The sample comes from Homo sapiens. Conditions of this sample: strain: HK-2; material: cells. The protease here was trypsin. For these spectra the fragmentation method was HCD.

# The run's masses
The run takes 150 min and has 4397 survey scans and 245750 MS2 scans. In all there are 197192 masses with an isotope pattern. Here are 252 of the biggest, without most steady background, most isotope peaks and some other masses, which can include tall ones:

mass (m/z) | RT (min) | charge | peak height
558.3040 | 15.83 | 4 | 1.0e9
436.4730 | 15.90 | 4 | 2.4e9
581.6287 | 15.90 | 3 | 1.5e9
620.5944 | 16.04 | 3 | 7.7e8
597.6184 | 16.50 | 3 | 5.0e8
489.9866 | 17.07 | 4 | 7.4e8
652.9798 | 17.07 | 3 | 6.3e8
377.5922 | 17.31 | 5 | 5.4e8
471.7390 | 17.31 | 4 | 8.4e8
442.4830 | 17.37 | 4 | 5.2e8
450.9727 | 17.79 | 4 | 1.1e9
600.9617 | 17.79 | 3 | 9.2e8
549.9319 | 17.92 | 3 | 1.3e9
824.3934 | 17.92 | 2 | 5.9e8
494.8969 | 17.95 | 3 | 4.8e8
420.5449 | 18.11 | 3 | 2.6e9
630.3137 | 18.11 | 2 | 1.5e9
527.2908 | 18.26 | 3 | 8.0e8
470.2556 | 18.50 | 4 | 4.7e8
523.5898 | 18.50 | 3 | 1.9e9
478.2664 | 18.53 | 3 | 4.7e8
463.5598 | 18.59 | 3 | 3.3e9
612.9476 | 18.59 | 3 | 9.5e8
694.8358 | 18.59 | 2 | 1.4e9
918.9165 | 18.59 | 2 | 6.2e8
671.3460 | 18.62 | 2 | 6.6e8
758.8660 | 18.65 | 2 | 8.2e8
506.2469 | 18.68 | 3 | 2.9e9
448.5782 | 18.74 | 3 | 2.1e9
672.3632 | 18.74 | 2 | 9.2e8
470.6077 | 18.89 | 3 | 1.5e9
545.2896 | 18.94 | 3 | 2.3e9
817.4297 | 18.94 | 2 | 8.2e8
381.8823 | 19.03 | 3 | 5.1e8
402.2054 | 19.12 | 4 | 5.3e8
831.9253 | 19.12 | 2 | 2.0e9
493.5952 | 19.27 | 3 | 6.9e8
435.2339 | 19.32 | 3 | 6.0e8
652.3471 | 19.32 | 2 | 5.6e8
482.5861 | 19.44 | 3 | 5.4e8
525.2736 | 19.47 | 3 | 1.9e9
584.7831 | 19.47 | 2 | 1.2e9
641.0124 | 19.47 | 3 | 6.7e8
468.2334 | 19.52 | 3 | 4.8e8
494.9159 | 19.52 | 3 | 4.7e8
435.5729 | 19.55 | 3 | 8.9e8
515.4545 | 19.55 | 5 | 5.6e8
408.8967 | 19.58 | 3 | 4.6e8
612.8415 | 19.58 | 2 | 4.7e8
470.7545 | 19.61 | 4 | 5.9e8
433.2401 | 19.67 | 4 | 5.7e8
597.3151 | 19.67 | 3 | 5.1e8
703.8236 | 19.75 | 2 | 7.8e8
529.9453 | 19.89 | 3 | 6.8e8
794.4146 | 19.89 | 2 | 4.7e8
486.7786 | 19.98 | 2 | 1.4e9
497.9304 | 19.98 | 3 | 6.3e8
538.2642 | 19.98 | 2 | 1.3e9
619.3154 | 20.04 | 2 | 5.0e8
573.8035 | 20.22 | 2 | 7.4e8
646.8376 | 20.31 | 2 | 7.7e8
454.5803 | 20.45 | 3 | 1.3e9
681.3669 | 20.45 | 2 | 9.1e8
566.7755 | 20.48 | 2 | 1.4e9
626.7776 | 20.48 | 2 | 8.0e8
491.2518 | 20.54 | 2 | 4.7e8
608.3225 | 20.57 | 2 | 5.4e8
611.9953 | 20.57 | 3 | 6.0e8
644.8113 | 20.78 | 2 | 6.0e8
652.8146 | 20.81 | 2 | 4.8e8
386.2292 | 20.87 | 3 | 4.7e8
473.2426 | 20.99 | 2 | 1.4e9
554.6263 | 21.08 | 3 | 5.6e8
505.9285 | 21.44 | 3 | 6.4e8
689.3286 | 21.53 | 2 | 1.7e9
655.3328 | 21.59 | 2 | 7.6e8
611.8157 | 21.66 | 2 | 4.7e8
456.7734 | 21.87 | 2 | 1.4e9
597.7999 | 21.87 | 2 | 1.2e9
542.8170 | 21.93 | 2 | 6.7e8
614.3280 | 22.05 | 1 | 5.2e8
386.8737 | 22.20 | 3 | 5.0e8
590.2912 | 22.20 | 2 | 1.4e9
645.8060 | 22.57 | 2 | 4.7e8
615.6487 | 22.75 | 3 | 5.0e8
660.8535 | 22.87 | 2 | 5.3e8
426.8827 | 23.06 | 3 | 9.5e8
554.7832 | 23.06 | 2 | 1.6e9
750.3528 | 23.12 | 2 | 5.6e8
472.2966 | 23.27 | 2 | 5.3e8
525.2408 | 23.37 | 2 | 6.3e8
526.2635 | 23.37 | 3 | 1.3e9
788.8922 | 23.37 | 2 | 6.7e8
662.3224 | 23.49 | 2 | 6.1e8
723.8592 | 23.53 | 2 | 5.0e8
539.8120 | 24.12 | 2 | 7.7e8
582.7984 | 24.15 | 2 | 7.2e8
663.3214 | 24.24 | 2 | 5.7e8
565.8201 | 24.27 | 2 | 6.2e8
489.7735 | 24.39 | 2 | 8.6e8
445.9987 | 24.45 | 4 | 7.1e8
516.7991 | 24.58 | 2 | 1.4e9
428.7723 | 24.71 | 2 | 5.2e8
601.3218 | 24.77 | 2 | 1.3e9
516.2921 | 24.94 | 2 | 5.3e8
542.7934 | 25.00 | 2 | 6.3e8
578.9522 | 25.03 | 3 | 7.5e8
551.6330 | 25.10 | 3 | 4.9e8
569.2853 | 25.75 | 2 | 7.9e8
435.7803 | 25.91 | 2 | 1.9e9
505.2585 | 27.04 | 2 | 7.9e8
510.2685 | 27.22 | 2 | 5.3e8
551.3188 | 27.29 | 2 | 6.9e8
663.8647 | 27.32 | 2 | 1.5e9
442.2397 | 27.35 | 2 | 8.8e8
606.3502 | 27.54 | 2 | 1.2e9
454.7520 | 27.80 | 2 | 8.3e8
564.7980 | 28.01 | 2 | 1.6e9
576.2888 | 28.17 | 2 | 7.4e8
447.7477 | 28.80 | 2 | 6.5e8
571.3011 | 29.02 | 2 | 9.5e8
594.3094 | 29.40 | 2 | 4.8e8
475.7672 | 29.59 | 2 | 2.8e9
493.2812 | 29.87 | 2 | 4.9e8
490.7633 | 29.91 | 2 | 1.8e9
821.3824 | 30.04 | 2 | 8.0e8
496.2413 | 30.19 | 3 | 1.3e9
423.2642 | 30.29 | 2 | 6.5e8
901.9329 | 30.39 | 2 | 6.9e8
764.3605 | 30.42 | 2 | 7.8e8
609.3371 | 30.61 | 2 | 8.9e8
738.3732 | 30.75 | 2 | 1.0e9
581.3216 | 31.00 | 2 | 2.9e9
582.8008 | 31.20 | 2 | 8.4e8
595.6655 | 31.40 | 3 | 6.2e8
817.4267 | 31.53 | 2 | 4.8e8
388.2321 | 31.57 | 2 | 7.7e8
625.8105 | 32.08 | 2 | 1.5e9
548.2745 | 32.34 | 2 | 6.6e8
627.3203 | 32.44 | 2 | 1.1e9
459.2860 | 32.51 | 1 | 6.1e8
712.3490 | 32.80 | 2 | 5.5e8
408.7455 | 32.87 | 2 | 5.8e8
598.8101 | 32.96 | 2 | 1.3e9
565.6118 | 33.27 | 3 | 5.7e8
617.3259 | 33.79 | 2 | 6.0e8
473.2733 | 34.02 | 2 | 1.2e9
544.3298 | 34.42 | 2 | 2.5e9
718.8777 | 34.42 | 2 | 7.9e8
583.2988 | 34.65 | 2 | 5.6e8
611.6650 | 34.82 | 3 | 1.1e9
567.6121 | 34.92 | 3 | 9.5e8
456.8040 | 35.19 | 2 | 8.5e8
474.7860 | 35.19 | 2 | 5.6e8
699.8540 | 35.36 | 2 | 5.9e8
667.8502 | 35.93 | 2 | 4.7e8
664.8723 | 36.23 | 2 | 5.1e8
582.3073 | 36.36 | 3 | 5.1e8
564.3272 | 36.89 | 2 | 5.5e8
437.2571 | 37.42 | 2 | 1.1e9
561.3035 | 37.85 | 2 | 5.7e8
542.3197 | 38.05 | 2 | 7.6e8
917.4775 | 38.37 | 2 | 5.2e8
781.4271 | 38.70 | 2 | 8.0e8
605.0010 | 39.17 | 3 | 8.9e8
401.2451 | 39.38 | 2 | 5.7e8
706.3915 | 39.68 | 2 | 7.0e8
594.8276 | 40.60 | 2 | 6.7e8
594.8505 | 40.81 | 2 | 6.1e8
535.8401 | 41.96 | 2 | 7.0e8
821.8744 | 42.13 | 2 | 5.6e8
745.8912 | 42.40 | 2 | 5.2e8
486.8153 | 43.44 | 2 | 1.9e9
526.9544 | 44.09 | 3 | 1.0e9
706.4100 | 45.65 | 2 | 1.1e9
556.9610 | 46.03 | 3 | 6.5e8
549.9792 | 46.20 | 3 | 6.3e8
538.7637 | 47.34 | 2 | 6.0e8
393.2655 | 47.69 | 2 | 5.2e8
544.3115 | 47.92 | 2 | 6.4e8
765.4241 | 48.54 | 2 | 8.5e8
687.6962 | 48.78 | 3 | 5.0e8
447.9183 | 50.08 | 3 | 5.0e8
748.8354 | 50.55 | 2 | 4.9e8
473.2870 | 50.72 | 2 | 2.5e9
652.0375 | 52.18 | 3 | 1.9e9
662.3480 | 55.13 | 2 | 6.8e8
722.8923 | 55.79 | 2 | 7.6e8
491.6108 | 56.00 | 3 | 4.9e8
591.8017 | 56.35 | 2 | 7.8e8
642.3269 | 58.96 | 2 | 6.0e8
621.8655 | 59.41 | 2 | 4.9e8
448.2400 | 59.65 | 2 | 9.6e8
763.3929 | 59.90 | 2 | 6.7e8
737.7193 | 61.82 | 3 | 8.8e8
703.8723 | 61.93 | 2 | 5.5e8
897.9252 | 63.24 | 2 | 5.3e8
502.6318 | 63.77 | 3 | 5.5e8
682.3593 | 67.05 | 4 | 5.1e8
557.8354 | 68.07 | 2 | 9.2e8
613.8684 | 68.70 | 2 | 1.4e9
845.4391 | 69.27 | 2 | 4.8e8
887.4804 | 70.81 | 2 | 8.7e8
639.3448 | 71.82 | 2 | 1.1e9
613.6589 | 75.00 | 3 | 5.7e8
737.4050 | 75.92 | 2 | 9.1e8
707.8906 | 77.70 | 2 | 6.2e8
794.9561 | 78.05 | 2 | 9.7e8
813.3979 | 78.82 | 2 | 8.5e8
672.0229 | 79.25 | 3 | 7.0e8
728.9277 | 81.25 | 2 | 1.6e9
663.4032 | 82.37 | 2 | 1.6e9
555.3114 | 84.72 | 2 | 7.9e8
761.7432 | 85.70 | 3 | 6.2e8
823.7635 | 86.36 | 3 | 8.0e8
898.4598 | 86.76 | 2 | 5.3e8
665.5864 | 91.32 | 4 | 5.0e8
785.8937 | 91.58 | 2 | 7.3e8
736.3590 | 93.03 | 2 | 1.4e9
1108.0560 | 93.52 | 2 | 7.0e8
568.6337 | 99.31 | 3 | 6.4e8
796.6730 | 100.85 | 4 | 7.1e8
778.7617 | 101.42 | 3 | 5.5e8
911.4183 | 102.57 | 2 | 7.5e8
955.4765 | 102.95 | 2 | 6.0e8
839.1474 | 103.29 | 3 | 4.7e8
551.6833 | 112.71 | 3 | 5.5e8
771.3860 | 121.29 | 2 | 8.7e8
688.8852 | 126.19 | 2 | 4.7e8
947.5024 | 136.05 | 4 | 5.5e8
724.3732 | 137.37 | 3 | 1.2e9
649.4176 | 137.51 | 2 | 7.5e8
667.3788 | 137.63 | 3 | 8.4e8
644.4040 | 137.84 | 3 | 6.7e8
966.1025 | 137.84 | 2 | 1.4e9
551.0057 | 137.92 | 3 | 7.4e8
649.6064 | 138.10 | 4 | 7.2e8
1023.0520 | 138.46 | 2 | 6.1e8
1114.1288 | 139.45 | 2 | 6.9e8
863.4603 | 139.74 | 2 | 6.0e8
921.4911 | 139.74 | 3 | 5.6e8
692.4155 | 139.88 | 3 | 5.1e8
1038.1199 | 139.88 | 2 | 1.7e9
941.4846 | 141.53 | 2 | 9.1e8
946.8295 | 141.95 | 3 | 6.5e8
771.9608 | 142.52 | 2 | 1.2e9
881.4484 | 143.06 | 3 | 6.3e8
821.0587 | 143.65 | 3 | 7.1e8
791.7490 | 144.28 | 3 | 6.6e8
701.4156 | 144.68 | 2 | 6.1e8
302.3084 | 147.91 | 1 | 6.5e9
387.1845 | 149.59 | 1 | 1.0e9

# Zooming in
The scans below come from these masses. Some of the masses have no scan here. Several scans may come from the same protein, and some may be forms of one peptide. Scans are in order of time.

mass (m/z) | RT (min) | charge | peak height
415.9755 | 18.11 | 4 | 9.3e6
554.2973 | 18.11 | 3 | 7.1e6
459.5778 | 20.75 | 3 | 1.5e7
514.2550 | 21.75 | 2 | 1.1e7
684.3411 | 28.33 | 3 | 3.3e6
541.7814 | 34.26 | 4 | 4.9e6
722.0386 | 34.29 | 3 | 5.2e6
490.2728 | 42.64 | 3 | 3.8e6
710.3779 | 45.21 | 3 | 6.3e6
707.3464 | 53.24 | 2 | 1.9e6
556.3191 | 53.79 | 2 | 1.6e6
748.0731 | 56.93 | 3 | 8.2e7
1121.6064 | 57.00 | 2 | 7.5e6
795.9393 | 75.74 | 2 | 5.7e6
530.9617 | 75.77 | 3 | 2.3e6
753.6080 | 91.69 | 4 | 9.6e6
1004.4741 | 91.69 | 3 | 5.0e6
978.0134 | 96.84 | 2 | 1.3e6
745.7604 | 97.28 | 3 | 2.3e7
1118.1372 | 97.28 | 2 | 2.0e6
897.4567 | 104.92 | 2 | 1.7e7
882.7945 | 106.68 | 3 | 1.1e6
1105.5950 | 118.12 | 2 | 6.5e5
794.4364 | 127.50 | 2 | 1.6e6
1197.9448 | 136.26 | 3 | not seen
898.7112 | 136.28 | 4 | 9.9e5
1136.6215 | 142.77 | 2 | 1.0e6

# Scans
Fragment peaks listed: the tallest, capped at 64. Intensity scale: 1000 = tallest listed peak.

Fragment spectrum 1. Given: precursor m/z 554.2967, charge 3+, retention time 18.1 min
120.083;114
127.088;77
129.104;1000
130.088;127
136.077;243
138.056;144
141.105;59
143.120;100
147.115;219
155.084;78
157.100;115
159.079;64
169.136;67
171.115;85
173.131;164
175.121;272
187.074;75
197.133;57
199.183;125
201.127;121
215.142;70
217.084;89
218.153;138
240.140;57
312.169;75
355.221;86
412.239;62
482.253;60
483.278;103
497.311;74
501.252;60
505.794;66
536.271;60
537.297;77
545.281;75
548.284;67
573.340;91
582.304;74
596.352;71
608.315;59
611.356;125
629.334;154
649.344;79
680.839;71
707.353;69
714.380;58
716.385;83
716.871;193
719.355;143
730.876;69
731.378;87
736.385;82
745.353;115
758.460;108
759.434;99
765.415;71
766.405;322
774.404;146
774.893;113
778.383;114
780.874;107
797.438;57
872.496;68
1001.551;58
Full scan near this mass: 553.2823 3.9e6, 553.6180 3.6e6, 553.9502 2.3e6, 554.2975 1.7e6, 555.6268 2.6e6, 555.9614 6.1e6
Candidate: LSDSEKELYIQHAK - very high, 99%
Peak labels: 147.115 [y1], 218.153 [y2], 483.278 [y4], 596.352 [y5], 759.434 [y6], 872.496 [y7], 1001.551 [y8], 730.876 [y12++], 774.404 [y13++], 201.127 [b2], 129.104 [y1-H2O], 130.088 [y1-NH3], 173.131 [a2], 548.284 [p-H2O+++], 136.077 [imm Y], 731.378 [y12++ iso1]

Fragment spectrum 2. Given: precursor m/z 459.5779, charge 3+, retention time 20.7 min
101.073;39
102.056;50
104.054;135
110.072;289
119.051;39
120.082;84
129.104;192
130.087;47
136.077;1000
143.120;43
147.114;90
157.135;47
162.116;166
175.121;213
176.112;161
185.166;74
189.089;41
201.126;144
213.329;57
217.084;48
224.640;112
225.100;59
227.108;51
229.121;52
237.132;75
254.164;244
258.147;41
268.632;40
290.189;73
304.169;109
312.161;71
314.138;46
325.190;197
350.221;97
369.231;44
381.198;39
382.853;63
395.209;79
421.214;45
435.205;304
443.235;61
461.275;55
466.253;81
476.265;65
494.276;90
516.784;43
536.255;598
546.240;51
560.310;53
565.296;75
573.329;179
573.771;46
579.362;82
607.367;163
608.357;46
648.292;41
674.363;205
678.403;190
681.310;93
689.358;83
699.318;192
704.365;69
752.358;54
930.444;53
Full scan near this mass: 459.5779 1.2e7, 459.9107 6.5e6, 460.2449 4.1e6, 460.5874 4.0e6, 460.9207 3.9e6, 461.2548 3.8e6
Candidate: IVHSGLAYTMER - very high, 99%
Peak labels: 175.121 [y1], 304.169 [y2], 435.205 [y3], 536.255 [y4], 268.632 [y4++], 699.318 [y5], 350.221 [b3], 494.276 [b5], 607.367 [b6], 678.403 [b7], 681.310 [y5-H2O], 752.358 [y6-H2O], 573.771 [y10-H2O++], 476.265 [b5-H2O], 185.166 [a2], 225.100 [int HS], 258.147 [int SGL], 395.209 [int HSGL], 102.056 [imm E], 104.054 [imm M], 110.072 [imm H], 136.077 [imm Y]

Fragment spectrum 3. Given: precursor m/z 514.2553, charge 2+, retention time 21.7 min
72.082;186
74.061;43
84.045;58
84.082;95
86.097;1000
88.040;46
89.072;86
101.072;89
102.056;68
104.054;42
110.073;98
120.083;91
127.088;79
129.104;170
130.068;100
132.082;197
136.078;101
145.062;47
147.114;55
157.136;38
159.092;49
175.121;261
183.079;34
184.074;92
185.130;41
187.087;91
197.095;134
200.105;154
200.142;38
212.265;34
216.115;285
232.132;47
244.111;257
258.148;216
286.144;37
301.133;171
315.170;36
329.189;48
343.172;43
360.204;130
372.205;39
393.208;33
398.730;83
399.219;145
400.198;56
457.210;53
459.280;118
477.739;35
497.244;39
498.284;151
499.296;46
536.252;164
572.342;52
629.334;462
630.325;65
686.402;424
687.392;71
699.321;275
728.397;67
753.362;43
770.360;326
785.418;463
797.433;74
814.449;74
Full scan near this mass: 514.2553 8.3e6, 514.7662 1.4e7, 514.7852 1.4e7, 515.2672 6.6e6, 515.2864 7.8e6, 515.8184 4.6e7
Against scan 2, the neutral mass is about 349.22 Da lighter. Recurring here: that scan's y1, y4 and y5. Moved by the same mass: scan 2's b5 to 145.062 (b2 here), b6 to 258.148 (b3 here), b7 to 329.189 (b4 here).
Candidate: SGLAYTMER - very high, 99%
Peak labels: 175.121 [y1], 536.252 [y4], 699.321 [y5], 770.360 [y6], 145.062 [b2], 258.148 [b3], 329.189 [b4], 74.061 [imm T], 84.045 [imm E-H2O], 86.097 [imm L/I], 102.056 [imm E], 104.054 [imm M], 136.078 [imm Y]

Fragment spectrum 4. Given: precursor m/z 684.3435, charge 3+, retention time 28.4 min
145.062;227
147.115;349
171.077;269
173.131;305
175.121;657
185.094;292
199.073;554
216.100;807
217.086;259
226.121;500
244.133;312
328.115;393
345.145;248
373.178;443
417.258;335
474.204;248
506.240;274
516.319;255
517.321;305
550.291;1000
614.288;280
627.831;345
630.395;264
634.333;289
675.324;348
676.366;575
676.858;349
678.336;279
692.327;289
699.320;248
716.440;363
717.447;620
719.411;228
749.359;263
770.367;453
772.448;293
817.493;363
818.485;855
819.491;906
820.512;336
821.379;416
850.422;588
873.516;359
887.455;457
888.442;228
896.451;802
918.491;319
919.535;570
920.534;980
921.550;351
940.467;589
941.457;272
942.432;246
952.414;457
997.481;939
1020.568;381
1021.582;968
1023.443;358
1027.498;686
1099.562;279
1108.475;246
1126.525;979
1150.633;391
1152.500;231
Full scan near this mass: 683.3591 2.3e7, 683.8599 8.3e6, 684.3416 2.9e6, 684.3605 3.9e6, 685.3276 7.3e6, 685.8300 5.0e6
Compared with scan 3, the neutral mass is about 1023.51 Da heavier. The peaks in common include that scan's b2, y1 and y5.
Candidate: SGASEKDIVHSGLAYTMER - high, 90%
Peak labels: 175.121 [y1], 699.320 [y5], 940.467 [y8], 1027.498 [y9], 145.062 [b2], 216.100 [b3], 887.455 [b9], 678.336 [p-H2O+++]

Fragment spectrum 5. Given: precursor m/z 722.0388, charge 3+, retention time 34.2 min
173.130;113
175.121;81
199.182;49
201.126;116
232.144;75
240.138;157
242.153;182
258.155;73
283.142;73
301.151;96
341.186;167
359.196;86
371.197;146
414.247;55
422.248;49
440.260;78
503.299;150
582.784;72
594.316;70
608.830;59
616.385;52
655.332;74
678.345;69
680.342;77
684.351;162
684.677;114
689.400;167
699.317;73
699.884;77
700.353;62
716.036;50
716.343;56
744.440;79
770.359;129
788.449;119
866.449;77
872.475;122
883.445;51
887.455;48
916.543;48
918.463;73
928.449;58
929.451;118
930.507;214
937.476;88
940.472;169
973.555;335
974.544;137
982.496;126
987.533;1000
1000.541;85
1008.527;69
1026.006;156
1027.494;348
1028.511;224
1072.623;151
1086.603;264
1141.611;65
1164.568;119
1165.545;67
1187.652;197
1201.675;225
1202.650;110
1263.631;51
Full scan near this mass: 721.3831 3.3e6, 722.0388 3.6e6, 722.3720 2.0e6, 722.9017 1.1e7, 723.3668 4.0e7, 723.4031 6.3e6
Compared with scan 4, this peptide measures about 113.09 Da heavier. Shared peaks include that scan's y1, y5, y8 and y9. Moved by the same mass: scan 4's b9 to 1000.541 (b10 here).
Candidate: ISGASEKDIVHSGLAYTMER - very high, 99%
Peak labels: 175.121 [y1], 699.317 [y5], 770.359 [y6], 883.445 [y7], 940.472 [y8], 1027.494 [y9], 1164.568 [y10], 582.784 [y10++], 1263.631 [y11], 918.463 [y16++], 982.496 [y18++], 655.332 [y18+++], 1026.006 [y19++], 201.126 [b2], 1000.541 [b10], 680.342 [y12-NH3++], 240.138 [b3-H2O], 173.130 [a2], 716.036 [p-H2O+++], 242.153 [int GLA]
Probable co-eluting peptide: ASVTVGGEQISAIGR, 2+, precursor 722.90. Ions: 232.144 [y2], 359.196 [b4], 503.299 [y5], 616.385 [y6], 744.440 [y7], 930.507 [y9], 987.533 [y10], 1086.603 [y11], 1187.652 [y12]

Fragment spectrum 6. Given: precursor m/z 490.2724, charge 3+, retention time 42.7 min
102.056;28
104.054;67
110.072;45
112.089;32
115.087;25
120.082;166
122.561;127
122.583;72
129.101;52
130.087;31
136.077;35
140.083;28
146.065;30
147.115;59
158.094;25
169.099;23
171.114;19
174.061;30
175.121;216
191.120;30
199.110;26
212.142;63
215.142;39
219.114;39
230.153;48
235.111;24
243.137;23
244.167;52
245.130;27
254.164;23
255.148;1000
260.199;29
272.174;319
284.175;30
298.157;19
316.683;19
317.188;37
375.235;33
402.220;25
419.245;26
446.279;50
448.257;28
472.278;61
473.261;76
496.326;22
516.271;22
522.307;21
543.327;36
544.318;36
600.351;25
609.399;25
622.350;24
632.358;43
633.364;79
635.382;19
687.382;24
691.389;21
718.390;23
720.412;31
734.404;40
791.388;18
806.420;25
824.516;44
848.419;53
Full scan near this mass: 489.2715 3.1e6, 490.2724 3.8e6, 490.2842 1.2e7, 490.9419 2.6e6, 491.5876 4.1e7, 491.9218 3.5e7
Candidate: IEEC[Carbamidomethyl]ISQIVLHK - moderate, 65%
Peak labels: 147.115 [y1], 284.175 [y2], 496.326 [y4], 609.399 [y5], 824.516 [y7], 243.137 [b2], 130.087 [y1-NH3], 215.142 [a2], 102.056 [imm E], 110.072 [imm H]

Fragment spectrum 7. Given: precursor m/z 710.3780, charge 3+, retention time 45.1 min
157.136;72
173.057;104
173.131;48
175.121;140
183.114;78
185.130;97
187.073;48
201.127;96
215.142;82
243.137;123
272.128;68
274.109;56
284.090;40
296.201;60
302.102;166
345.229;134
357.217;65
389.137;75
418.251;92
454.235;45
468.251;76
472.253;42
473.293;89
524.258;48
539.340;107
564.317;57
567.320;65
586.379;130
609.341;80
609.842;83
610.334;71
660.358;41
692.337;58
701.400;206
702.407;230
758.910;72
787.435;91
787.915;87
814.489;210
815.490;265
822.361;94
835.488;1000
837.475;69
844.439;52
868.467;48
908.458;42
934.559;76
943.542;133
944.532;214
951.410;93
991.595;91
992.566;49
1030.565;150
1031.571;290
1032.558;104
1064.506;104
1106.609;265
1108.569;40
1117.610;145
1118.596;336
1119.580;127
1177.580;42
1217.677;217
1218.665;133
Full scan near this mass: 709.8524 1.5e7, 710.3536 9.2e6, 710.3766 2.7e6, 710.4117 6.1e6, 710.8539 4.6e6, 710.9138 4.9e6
Candidate: IAEGANGPTTPEADKIFLER - high, 90%
Peak labels: 175.121 [y1], 564.317 [y4], 1217.677 [y10], 609.341 [y10++], 758.910 [y13++], 787.435 [y14++], 844.439 [y15++], 908.458 [y17++], 185.130 [b2], 692.337 [b8-H2O], 157.136 [a2], 609.842 [y10++ iso1]

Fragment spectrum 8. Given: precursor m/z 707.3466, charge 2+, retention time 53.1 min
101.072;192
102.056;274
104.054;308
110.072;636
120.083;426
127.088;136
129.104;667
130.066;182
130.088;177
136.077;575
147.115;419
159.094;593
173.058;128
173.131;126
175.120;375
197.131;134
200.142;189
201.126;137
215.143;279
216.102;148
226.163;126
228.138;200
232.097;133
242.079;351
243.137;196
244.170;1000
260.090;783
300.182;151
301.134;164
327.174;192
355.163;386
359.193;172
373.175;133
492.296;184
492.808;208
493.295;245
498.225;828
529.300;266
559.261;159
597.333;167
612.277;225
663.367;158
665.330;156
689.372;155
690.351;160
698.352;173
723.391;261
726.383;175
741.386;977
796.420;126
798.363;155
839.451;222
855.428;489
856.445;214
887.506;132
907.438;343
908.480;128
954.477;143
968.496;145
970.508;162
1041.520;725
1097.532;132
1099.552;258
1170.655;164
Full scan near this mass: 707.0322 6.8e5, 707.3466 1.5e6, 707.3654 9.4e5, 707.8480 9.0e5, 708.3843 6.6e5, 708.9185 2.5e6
Candidate: DGSIWNPDGIDPK - very high, 99%
Peak labels: 147.115 [y1], 244.170 [y2], 359.193 [y3], 529.300 [y5], 741.386 [y7], 855.428 [y8], 1041.520 [y9], 173.058 [b2], 260.090 [b3], 373.175 [b4], 559.261 [b5], 129.104 [y1-H2O], 130.088 [y1-NH3], 242.079 [b3-H2O], 355.163 [b4-H2O], 232.097 [a3], 498.225 [int PDGID], 159.094 [imm W]

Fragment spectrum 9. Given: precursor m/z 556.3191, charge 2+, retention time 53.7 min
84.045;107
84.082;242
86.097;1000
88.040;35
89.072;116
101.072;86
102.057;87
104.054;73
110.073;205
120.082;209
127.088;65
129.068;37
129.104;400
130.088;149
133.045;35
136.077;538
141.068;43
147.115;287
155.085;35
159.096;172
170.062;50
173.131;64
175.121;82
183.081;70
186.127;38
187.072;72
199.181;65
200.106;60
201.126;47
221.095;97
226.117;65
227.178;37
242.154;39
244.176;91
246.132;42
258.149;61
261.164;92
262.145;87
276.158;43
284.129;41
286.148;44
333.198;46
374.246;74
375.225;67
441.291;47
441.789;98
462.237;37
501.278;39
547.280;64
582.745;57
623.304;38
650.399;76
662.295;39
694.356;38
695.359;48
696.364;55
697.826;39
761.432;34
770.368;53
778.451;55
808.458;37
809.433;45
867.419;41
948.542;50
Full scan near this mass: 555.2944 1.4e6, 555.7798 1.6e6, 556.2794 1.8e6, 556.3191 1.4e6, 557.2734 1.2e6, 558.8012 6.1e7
Candidate: YGLQYILNK - very high, 99%
Peak labels: 147.115 [y1], 261.164 [y2], 374.246 [y3], 650.399 [y5], 778.451 [y6], 948.542 [y8], 221.095 [b2], 462.237 [b4], 129.104 [y1-H2O], 130.088 [y1-NH3], 761.432 [y6-NH3], 84.045 [imm Q-NH3], 84.082 [imm K-NH3], 86.097 [imm L/I], 101.072 [imm Q], 136.077 [imm Y]

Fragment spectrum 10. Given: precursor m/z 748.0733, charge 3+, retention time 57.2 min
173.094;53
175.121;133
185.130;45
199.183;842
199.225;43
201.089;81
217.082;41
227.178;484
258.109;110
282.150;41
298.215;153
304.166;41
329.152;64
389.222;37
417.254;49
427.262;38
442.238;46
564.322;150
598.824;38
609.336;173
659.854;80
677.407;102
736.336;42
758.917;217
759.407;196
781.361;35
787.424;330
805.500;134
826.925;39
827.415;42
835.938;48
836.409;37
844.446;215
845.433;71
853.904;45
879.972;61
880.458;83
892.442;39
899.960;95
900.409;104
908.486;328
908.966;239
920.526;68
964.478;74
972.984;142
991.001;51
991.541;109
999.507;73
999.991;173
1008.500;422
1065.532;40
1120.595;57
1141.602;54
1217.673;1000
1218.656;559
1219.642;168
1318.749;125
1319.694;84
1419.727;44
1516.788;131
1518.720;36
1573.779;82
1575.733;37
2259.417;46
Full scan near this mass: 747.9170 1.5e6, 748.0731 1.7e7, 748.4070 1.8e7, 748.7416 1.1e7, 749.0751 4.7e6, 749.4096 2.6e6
Relative to scan 7, the neutral mass is about 113.09 Da heavier. Shared peaks include scan 7's y1, y4, y10, y10++, y13++, y14++ and y15++. Shifted by that mass: that scan's b2 to 298.215 (b3 here).
Candidate: IIAEGANGPTTPEADKIFLER - very high, 99%
Peak labels: 175.121 [y1], 304.166 [y2], 417.254 [y3], 564.322 [y4], 677.407 [y5], 805.500 [y6], 920.526 [y7], 991.541 [y8], 1120.595 [y9], 1217.673 [y10], 609.336 [y10++], 659.854 [y11++], 1419.727 [y12], 1516.788 [y13], 758.917 [y13++], 787.424 [y14++], 844.446 [y15++], 879.972 [y16++], 908.486 [y17++], 972.984 [y18++], 1008.500 [y19++], 227.178 [b2], 298.215 [b3], 427.262 [b4], 835.938 [y15-NH3++], 899.960 [y17-NH3++], 964.478 [y18-NH3++], 999.507 [y19-H2O++], 999.991 [y19-NH3++], 199.183 [a2], 173.094 [int AE-CO], 185.130 [int IA], 201.089 [int AE], 258.109 [int AEG], 329.152 [int AEGA]

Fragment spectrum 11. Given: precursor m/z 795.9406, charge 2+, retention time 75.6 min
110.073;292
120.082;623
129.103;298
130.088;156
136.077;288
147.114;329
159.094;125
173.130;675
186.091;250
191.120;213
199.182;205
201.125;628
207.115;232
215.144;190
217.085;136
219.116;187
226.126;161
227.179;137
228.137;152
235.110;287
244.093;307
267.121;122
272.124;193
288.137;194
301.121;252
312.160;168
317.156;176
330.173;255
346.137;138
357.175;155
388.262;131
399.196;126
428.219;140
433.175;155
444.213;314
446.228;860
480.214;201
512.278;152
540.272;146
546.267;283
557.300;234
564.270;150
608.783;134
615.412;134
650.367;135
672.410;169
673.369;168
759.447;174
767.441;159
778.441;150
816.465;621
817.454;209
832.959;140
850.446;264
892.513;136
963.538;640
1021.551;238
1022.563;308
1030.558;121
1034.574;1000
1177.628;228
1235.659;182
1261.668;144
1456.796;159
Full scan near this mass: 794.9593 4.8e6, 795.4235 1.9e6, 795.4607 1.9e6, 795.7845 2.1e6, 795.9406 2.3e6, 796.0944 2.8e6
Candidate: SIENIAFGSGGGLLQK - very high, 99%
Peak labels: 147.114 [y1], 388.262 [y3], 672.410 [y7], 759.447 [y8], 816.465 [y9], 963.538 [y10], 1034.574 [y11], 201.125 [b2], 330.173 [b3], 444.213 [b4], 557.300 [b5], 129.103 [y1-H2O], 130.088 [y1-NH3], 312.160 [b3-H2O], 540.272 [b5-NH3], 173.130 [a2], 228.137 [int GGL], 428.219 [int ENIA], 120.082 [imm F]

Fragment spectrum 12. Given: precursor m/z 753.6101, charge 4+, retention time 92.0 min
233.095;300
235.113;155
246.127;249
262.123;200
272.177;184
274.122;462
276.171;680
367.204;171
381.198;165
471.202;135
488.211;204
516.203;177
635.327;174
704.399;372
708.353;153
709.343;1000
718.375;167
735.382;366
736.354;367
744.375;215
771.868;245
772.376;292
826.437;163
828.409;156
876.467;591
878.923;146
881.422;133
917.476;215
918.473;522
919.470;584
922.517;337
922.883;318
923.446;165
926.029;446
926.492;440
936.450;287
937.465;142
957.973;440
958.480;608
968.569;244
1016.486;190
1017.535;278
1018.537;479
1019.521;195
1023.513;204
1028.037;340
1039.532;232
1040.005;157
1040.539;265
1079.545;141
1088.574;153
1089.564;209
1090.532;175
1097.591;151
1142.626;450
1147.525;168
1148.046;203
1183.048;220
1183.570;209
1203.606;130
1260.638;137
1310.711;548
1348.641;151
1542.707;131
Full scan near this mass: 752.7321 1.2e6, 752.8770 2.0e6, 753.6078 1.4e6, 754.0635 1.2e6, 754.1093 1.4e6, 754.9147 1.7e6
Candidate: EMSWIADTYASTIGHYDINAHAC[Carbamidomethyl]VTGK - high, 90%
Peak labels: 635.327 [y6], 772.376 [y7], 1348.641 [y12], 1542.707 [y14], 771.868 [y14++], 828.409 [y15++], 878.923 [y16++], 957.973 [y18++], 1147.525 [y21++], 1183.048 [y22++], 233.095 [a2], 958.480 [y18++ iso1]

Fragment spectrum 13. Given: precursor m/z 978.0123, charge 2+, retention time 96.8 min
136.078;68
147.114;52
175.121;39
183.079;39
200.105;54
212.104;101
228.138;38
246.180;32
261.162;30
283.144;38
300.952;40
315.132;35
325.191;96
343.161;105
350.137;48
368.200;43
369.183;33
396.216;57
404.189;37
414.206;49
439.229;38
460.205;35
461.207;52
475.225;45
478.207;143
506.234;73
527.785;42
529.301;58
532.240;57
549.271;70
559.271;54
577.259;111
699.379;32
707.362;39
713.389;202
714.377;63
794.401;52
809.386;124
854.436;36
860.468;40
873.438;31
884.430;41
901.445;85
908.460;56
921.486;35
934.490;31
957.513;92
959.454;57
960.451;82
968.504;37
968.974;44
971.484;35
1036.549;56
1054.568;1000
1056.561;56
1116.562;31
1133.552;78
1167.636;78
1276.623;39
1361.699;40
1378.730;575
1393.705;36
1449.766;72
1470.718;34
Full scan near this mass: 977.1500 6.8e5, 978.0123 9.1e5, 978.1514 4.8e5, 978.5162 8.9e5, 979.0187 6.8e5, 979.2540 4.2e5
Candidate: AGVDYAPNLPPFPSPADVK - very high, 99%
Peak labels: 147.114 [y1], 246.180 [y2], 529.301 [y5], 713.389 [y7], 860.468 [y8], 957.513 [y9], 1054.568 [y10], 527.785 [y10++], 1167.636 [y11], 1378.730 [y13], 1449.766 [y14], 228.138 [b3], 343.161 [b4], 506.234 [b5], 577.259 [b6], 901.445 [b9], 1036.549 [y10-H2O], 1361.699 [y13-NH3], 884.430 [b9-NH3], 549.271 [a6], 212.104 [int PN], 325.191 [int PNL], 350.137 [int DYA], 136.078 [imm Y]

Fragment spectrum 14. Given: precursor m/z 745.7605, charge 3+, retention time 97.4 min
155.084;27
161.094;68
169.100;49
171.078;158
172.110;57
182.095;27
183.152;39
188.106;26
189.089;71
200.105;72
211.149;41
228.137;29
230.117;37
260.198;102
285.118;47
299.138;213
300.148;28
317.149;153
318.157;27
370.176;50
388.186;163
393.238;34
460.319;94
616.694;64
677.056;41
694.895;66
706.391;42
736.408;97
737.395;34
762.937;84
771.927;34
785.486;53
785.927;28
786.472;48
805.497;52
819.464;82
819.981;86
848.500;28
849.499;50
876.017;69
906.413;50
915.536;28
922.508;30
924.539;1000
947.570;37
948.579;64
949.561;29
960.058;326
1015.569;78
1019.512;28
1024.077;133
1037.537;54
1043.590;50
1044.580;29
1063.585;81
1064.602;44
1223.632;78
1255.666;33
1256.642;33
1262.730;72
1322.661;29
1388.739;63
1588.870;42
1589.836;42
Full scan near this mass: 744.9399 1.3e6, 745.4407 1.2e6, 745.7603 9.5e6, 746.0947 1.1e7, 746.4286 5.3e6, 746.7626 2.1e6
Candidate: STQAPLIIRPDSGNPLDTVLK - very high, 99%
Peak labels: 260.198 [y2], 460.319 [y4], 785.486 [y7], 393.238 [y7++], 1043.590 [y10], 1255.666 [y12], 706.391 [y13++], 762.937 [y14++], 819.464 [y15++], 876.017 [y16++], 924.539 [y17++], 960.058 [y18++], 1024.077 [y19++], 189.089 [b2], 317.149 [b3], 388.186 [b4], 915.536 [y17-H2O++], 1015.569 [y19-NH3++], 171.078 [b2-H2O], 299.138 [b3-H2O], 370.176 [b4-H2O], 161.094 [a2], 169.100 [int AP], 172.110 [int QA-CO], 183.152 [int PL-CO], 200.105 [int QA], 211.149 [int PL], 230.117 [int TQ]

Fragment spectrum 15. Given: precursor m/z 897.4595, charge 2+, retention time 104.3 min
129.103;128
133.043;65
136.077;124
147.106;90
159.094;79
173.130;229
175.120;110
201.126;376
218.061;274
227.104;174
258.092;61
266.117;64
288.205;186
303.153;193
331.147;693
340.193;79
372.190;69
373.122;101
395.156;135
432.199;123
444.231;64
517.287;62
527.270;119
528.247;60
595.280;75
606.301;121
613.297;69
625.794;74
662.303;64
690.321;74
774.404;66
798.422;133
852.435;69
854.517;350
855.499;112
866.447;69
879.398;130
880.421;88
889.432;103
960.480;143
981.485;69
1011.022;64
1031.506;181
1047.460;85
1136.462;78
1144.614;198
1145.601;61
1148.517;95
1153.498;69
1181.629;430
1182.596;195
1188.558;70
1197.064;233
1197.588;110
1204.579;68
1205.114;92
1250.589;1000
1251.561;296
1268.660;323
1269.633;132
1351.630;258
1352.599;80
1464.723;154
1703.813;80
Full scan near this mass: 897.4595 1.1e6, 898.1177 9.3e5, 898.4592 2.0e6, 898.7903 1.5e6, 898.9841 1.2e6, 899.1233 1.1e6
Candidate: EGPELSPDDPAGLLDLR - high, 90%
Peak labels: 175.120 [y1], 288.205 [y2], 854.517 [y8], 1181.629 [y11], 1268.660 [y12], 266.117 [b3-H2O], 395.156 [b4-H2O], 595.280 [b6-H2O]
Probable co-eluting peptide: C[Carbamidomethyl]GILTPGDDFLC[Carbamidomethyl]LEGK, 2+, precursor 897.94. Ions: 218.061 [b2], 331.147 [b3], 444.231 [b4], 606.301 [y5], 866.447 [y7], 981.485 [y8], 1250.589 [y11], 1351.630 [y12], 1464.723 [y13]

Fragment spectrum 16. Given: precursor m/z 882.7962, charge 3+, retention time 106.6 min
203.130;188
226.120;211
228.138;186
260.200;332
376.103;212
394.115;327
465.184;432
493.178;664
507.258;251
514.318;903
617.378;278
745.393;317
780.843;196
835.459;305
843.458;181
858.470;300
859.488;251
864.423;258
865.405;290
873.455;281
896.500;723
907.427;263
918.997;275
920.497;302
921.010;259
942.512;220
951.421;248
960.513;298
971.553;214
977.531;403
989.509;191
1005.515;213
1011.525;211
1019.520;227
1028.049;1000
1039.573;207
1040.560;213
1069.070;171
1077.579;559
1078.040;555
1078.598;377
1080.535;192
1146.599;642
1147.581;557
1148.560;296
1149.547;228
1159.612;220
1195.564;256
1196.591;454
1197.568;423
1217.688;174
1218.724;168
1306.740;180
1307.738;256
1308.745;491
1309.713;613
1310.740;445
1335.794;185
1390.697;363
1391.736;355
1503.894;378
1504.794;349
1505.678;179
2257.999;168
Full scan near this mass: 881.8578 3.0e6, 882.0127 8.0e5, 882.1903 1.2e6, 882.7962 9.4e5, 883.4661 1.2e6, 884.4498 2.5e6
Candidate: C[Pyro-carbamidomethyl]SYVVTNGLGINVFKDPVADPNKR - low, 40%
Peak labels: 514.318 [y4], 896.500 [y8], 1011.525 [y9], 835.459 [y15++], 920.497 [y17++], 977.531 [y18++], 1028.049 [y19++], 1077.579 [y20++], 394.115 [b3], 493.178 [b4], 1019.520 [y19-NH3++], 1069.070 [y20-NH3++], 376.103 [b3-H2O], 465.184 [a4]

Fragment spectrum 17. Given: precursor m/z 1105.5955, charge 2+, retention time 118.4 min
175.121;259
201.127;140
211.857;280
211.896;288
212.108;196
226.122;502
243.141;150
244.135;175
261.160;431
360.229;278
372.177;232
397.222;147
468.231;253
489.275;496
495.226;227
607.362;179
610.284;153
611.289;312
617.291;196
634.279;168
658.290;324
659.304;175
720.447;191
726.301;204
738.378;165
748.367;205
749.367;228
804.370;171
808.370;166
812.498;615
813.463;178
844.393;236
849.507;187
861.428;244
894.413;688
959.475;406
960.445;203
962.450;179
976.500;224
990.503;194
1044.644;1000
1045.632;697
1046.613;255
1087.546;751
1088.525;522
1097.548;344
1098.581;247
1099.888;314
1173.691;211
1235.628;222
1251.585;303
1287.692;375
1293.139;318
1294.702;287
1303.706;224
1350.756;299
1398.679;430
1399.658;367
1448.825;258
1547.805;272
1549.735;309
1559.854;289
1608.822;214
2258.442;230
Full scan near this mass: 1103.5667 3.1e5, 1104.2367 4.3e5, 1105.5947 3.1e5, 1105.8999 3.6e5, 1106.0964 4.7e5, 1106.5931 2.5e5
Candidate: ATAFNEQVDKFFPLIEVNK - very high, 99%
Peak labels: 261.160 [y2], 360.229 [y3], 489.275 [y4], 812.498 [y7], 1448.825 [y12], 244.135 [b3], 634.279 [b6], 861.428 [b8], 1251.585 [b11], 1398.679 [b12], 748.367 [b13++], 1608.822 [b14], 1559.854 [y13-NH3], 226.122 [b3-H2O], 844.393 [b8-NH3], 617.291 [b11-H2O++]

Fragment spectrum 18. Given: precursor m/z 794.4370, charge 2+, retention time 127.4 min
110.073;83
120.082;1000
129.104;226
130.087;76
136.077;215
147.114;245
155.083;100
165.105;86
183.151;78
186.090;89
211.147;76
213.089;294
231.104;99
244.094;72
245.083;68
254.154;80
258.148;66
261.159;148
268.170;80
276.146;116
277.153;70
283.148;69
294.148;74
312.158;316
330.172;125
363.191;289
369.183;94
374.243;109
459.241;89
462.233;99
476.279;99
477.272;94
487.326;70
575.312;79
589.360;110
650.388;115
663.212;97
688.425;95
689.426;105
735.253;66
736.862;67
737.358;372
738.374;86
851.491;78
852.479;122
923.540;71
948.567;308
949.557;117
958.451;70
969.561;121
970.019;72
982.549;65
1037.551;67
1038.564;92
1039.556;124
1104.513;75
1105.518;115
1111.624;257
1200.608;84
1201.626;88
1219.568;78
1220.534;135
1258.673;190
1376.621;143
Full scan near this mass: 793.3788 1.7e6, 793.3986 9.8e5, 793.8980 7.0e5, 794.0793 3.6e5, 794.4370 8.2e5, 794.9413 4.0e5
Relative to scan 9, this peptide measures about 476.24 Da heavier. Recurring here: scan 9's y1, y2, y3 and y5.
Candidate: ETVFYGLQYILNK - very high, 99%
Peak labels: 147.114 [y1], 261.159 [y2], 374.243 [y3], 487.326 [y4], 650.388 [y5], 948.567 [y8], 1111.624 [y9], 1258.673 [y10], 231.104 [b2], 330.172 [b3], 129.104 [y1-H2O], 130.087 [y1-NH3], 213.089 [b2-H2O], 312.158 [b3-H2O], 120.082 [imm F], 136.077 [imm Y]

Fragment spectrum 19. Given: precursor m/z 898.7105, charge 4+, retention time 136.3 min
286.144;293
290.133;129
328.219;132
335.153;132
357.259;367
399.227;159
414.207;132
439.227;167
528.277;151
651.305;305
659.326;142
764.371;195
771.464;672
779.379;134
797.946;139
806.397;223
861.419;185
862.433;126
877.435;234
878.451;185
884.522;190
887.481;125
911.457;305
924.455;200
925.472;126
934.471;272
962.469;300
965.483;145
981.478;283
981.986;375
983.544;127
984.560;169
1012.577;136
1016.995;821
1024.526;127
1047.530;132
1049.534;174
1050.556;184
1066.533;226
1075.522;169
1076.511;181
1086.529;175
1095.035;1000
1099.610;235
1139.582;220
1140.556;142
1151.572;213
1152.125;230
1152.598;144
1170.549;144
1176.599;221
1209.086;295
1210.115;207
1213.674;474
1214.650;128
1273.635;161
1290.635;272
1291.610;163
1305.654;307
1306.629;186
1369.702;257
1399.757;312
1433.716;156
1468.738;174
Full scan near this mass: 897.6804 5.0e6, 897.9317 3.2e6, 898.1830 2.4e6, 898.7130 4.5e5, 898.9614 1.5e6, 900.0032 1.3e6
Candidate: AVAGASAMFAGLQDLGVANGEDLKETLTNC[Carbamidomethyl]TEPLK - very high, 99%
Peak labels: 861.419 [y7], 962.469 [y8], 1176.599 [y10], 1305.654 [y11], 1433.716 [y12], 924.455 [y16++], 981.478 [y17++], 1016.995 [y18++], 1066.533 [y19++], 1095.035 [y20++], 1151.572 [y21++], 1209.086 [y22++], 528.277 [b7], 659.326 [b8], 806.397 [b9], 877.435 [b10], 1047.530 [b12], 1290.635 [b14], 1086.529 [y20-NH3++], 439.227 [b6-H2O], 1306.629 [b27-H2O++], 981.986 [y17++ iso1]

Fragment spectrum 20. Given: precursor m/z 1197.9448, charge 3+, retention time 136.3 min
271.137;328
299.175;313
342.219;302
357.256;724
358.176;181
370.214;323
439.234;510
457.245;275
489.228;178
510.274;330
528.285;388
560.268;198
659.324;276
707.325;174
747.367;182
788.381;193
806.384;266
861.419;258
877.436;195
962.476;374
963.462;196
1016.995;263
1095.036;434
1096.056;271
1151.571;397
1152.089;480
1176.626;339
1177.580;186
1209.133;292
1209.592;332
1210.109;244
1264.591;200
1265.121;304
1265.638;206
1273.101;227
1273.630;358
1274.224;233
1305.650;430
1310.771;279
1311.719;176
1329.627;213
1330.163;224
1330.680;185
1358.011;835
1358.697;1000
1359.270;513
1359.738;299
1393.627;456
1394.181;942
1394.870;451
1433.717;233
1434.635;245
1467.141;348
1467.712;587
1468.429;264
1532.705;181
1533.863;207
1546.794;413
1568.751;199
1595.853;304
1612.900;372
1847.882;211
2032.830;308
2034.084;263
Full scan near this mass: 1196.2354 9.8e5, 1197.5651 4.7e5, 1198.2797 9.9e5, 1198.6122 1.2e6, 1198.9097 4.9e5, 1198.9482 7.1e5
The same neutral mass as scan 19, in a different charge state and at about the same time. Recurring here: that scan's b10, y7, y8, y11, y12, y18++, y20++ and y21++.
Candidate: AVAGASAMFAGLQDLGVANGEDLKETLTNC[Carbamidomethyl]TEPLK - very high, 99%
Peak labels: 357.256 [y3], 747.367 [y6], 861.419 [y7], 962.476 [y8], 1305.650 [y11], 1433.717 [y12], 1546.794 [y13], 1847.882 [y16], 1016.995 [y18++], 1095.036 [y20++], 1151.571 [y21++], 1273.101 [y23++], 299.175 [b4], 370.214 [b5], 457.245 [b6], 528.285 [b7], 659.324 [b8], 806.384 [b9], 877.436 [b10], 1264.591 [y23-NH3++], 439.234 [b6-H2O], 510.274 [b7-H2O], 788.381 [b9-H2O]

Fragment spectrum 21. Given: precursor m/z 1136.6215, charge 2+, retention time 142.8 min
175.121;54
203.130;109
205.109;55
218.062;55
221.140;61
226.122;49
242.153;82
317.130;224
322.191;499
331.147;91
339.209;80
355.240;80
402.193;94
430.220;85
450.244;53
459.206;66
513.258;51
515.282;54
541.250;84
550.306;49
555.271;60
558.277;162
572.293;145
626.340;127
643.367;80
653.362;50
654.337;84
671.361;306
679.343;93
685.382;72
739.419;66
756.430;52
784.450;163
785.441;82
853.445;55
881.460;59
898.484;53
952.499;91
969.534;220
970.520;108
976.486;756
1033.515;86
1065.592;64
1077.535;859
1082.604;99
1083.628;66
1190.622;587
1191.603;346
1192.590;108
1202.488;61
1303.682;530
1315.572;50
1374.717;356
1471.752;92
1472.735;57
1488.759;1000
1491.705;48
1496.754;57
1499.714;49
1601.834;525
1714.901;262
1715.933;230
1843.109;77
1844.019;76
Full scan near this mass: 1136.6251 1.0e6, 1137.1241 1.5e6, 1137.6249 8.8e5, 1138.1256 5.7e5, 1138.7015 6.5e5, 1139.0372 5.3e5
Candidate: VGC[Carbamidomethyl]LQLINALITPAEELDFR - very high, 99%
Peak labels: 175.121 [y1], 322.191 [y2], 550.306 [y4], 679.343 [y5], 976.486 [y8], 1077.535 [y9], 1190.622 [y10], 1303.682 [y11], 1374.717 [y12], 1488.759 [y13], 317.130 [b3], 430.220 [b4], 558.277 [b5], 671.361 [b6], 784.450 [b7], 898.484 [b8], 969.534 [b9], 1082.604 [b10], 1471.752 [y13-NH3], 541.250 [b5-NH3], 653.362 [b6-H2O], 654.337 [b6-NH3], 881.460 [b8-NH3], 952.499 [b9-NH3], 1065.592 [b10-NH3], 643.367 [a6], 218.062 [int GC[Carbamidomethyl]], 242.153 [int LQ], 331.147 [int GC[Carbamidomethyl]L], 355.240 [int LQL], 459.206 [int GC[Carbamidomethyl]LQ]

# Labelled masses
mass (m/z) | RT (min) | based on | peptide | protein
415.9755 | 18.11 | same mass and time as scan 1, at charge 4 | LSDSEKELYIQHAK | TFAM
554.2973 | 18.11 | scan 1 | LSDSEKELYIQHAK | TFAM
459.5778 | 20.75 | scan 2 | IVHSGLAYTMER | GLUD1
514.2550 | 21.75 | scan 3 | SGLAYTMER | GLUD1
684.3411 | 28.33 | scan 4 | SGASEKDIVHSGLAYTMER | GLUD1
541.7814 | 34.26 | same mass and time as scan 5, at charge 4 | ISGASEKDIVHSGLAYTMER | GLUD1
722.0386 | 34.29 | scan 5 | ISGASEKDIVHSGLAYTMER | GLUD1
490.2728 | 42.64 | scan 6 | IEEC[Carbamidomethyl]ISQIVLHK (uncertain) | DIAPH1, if the peptide is right
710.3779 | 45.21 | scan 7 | IAEGANGPTTPEADKIFLER | GLUD1 (or a close relative)
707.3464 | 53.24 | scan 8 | DGSIWNPDGIDPK | GLUD1 (or a close relative)
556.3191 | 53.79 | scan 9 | YGLQYILNK | NAMPT
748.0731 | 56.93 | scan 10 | IIAEGANGPTTPEADKIFLER | GLUD1 (or a close relative)
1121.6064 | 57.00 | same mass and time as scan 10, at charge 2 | IIAEGANGPTTPEADKIFLER | GLUD1 (or a close relative)
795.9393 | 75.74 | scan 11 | SIENIAFGSGGGLLQK | NAMPT
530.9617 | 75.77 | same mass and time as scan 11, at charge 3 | SIENIAFGSGGGLLQK | NAMPT
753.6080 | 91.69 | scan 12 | EMSWIADTYASTIGHYDINAHAC[Carbamidomethyl]VTGK | GLUD1 (or a close relative)
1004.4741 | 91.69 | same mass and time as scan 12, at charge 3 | EMSWIADTYASTIGHYDINAHAC[Carbamidomethyl]VTGK | GLUD1 (or a close relative)
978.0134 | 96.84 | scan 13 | AGVDYAPNLPPFPSPADVK | TNS3
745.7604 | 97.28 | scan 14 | STQAPLIIRPDSGNPLDTVLK | NAMPT
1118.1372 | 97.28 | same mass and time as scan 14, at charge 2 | STQAPLIIRPDSGNPLDTVLK | NAMPT
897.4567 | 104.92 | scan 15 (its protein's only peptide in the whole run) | EGPELSPDDPAGLLDLR | TNFSF9 (rests on one peptide)
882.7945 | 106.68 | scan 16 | C[Pyro-carbamidomethyl]SYVVTNGLGINVFKDPVADPNKR (only a guess) | NAMPT, if the peptide is right
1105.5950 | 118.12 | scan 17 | ATAFNEQVDKFFPLIEVNK | RPA1
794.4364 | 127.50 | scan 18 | ETVFYGLQYILNK | NAMPT
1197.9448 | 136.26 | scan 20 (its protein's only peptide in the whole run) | AVAGASAMFAGLQDLGVANGEDLKETLTNC[Carbamidomethyl]TEPLK | NELFB (rests on one peptide)
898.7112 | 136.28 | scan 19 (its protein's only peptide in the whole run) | AVAGASAMFAGLQDLGVANGEDLKETLTNC[Carbamidomethyl]TEPLK | NELFB (rests on one peptide)
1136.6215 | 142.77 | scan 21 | VGC[Carbamidomethyl]LQLINALITPAEELDFR | DIAPH1

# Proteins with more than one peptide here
- Scans 2, 3, 4, 5, 7, 8, 10 and 12: 8 peptides of Glutamate dehydrogenase 1, mitochondrial (GLUD1, P00367). These scans cover residues 232-258, 334-346, 400-420 and 497-516 of its 558 residues. 4 of the peptides could also come from a close relative.
- Scans 9, 11, 14 and 18: 4 peptides of Nicotinamide phosphoribosyltransferase (NAMPT, P43490). These scans cover residues 56-68, 303-323 and 374-389 of its 491 residues. Scan 16 may belong here too.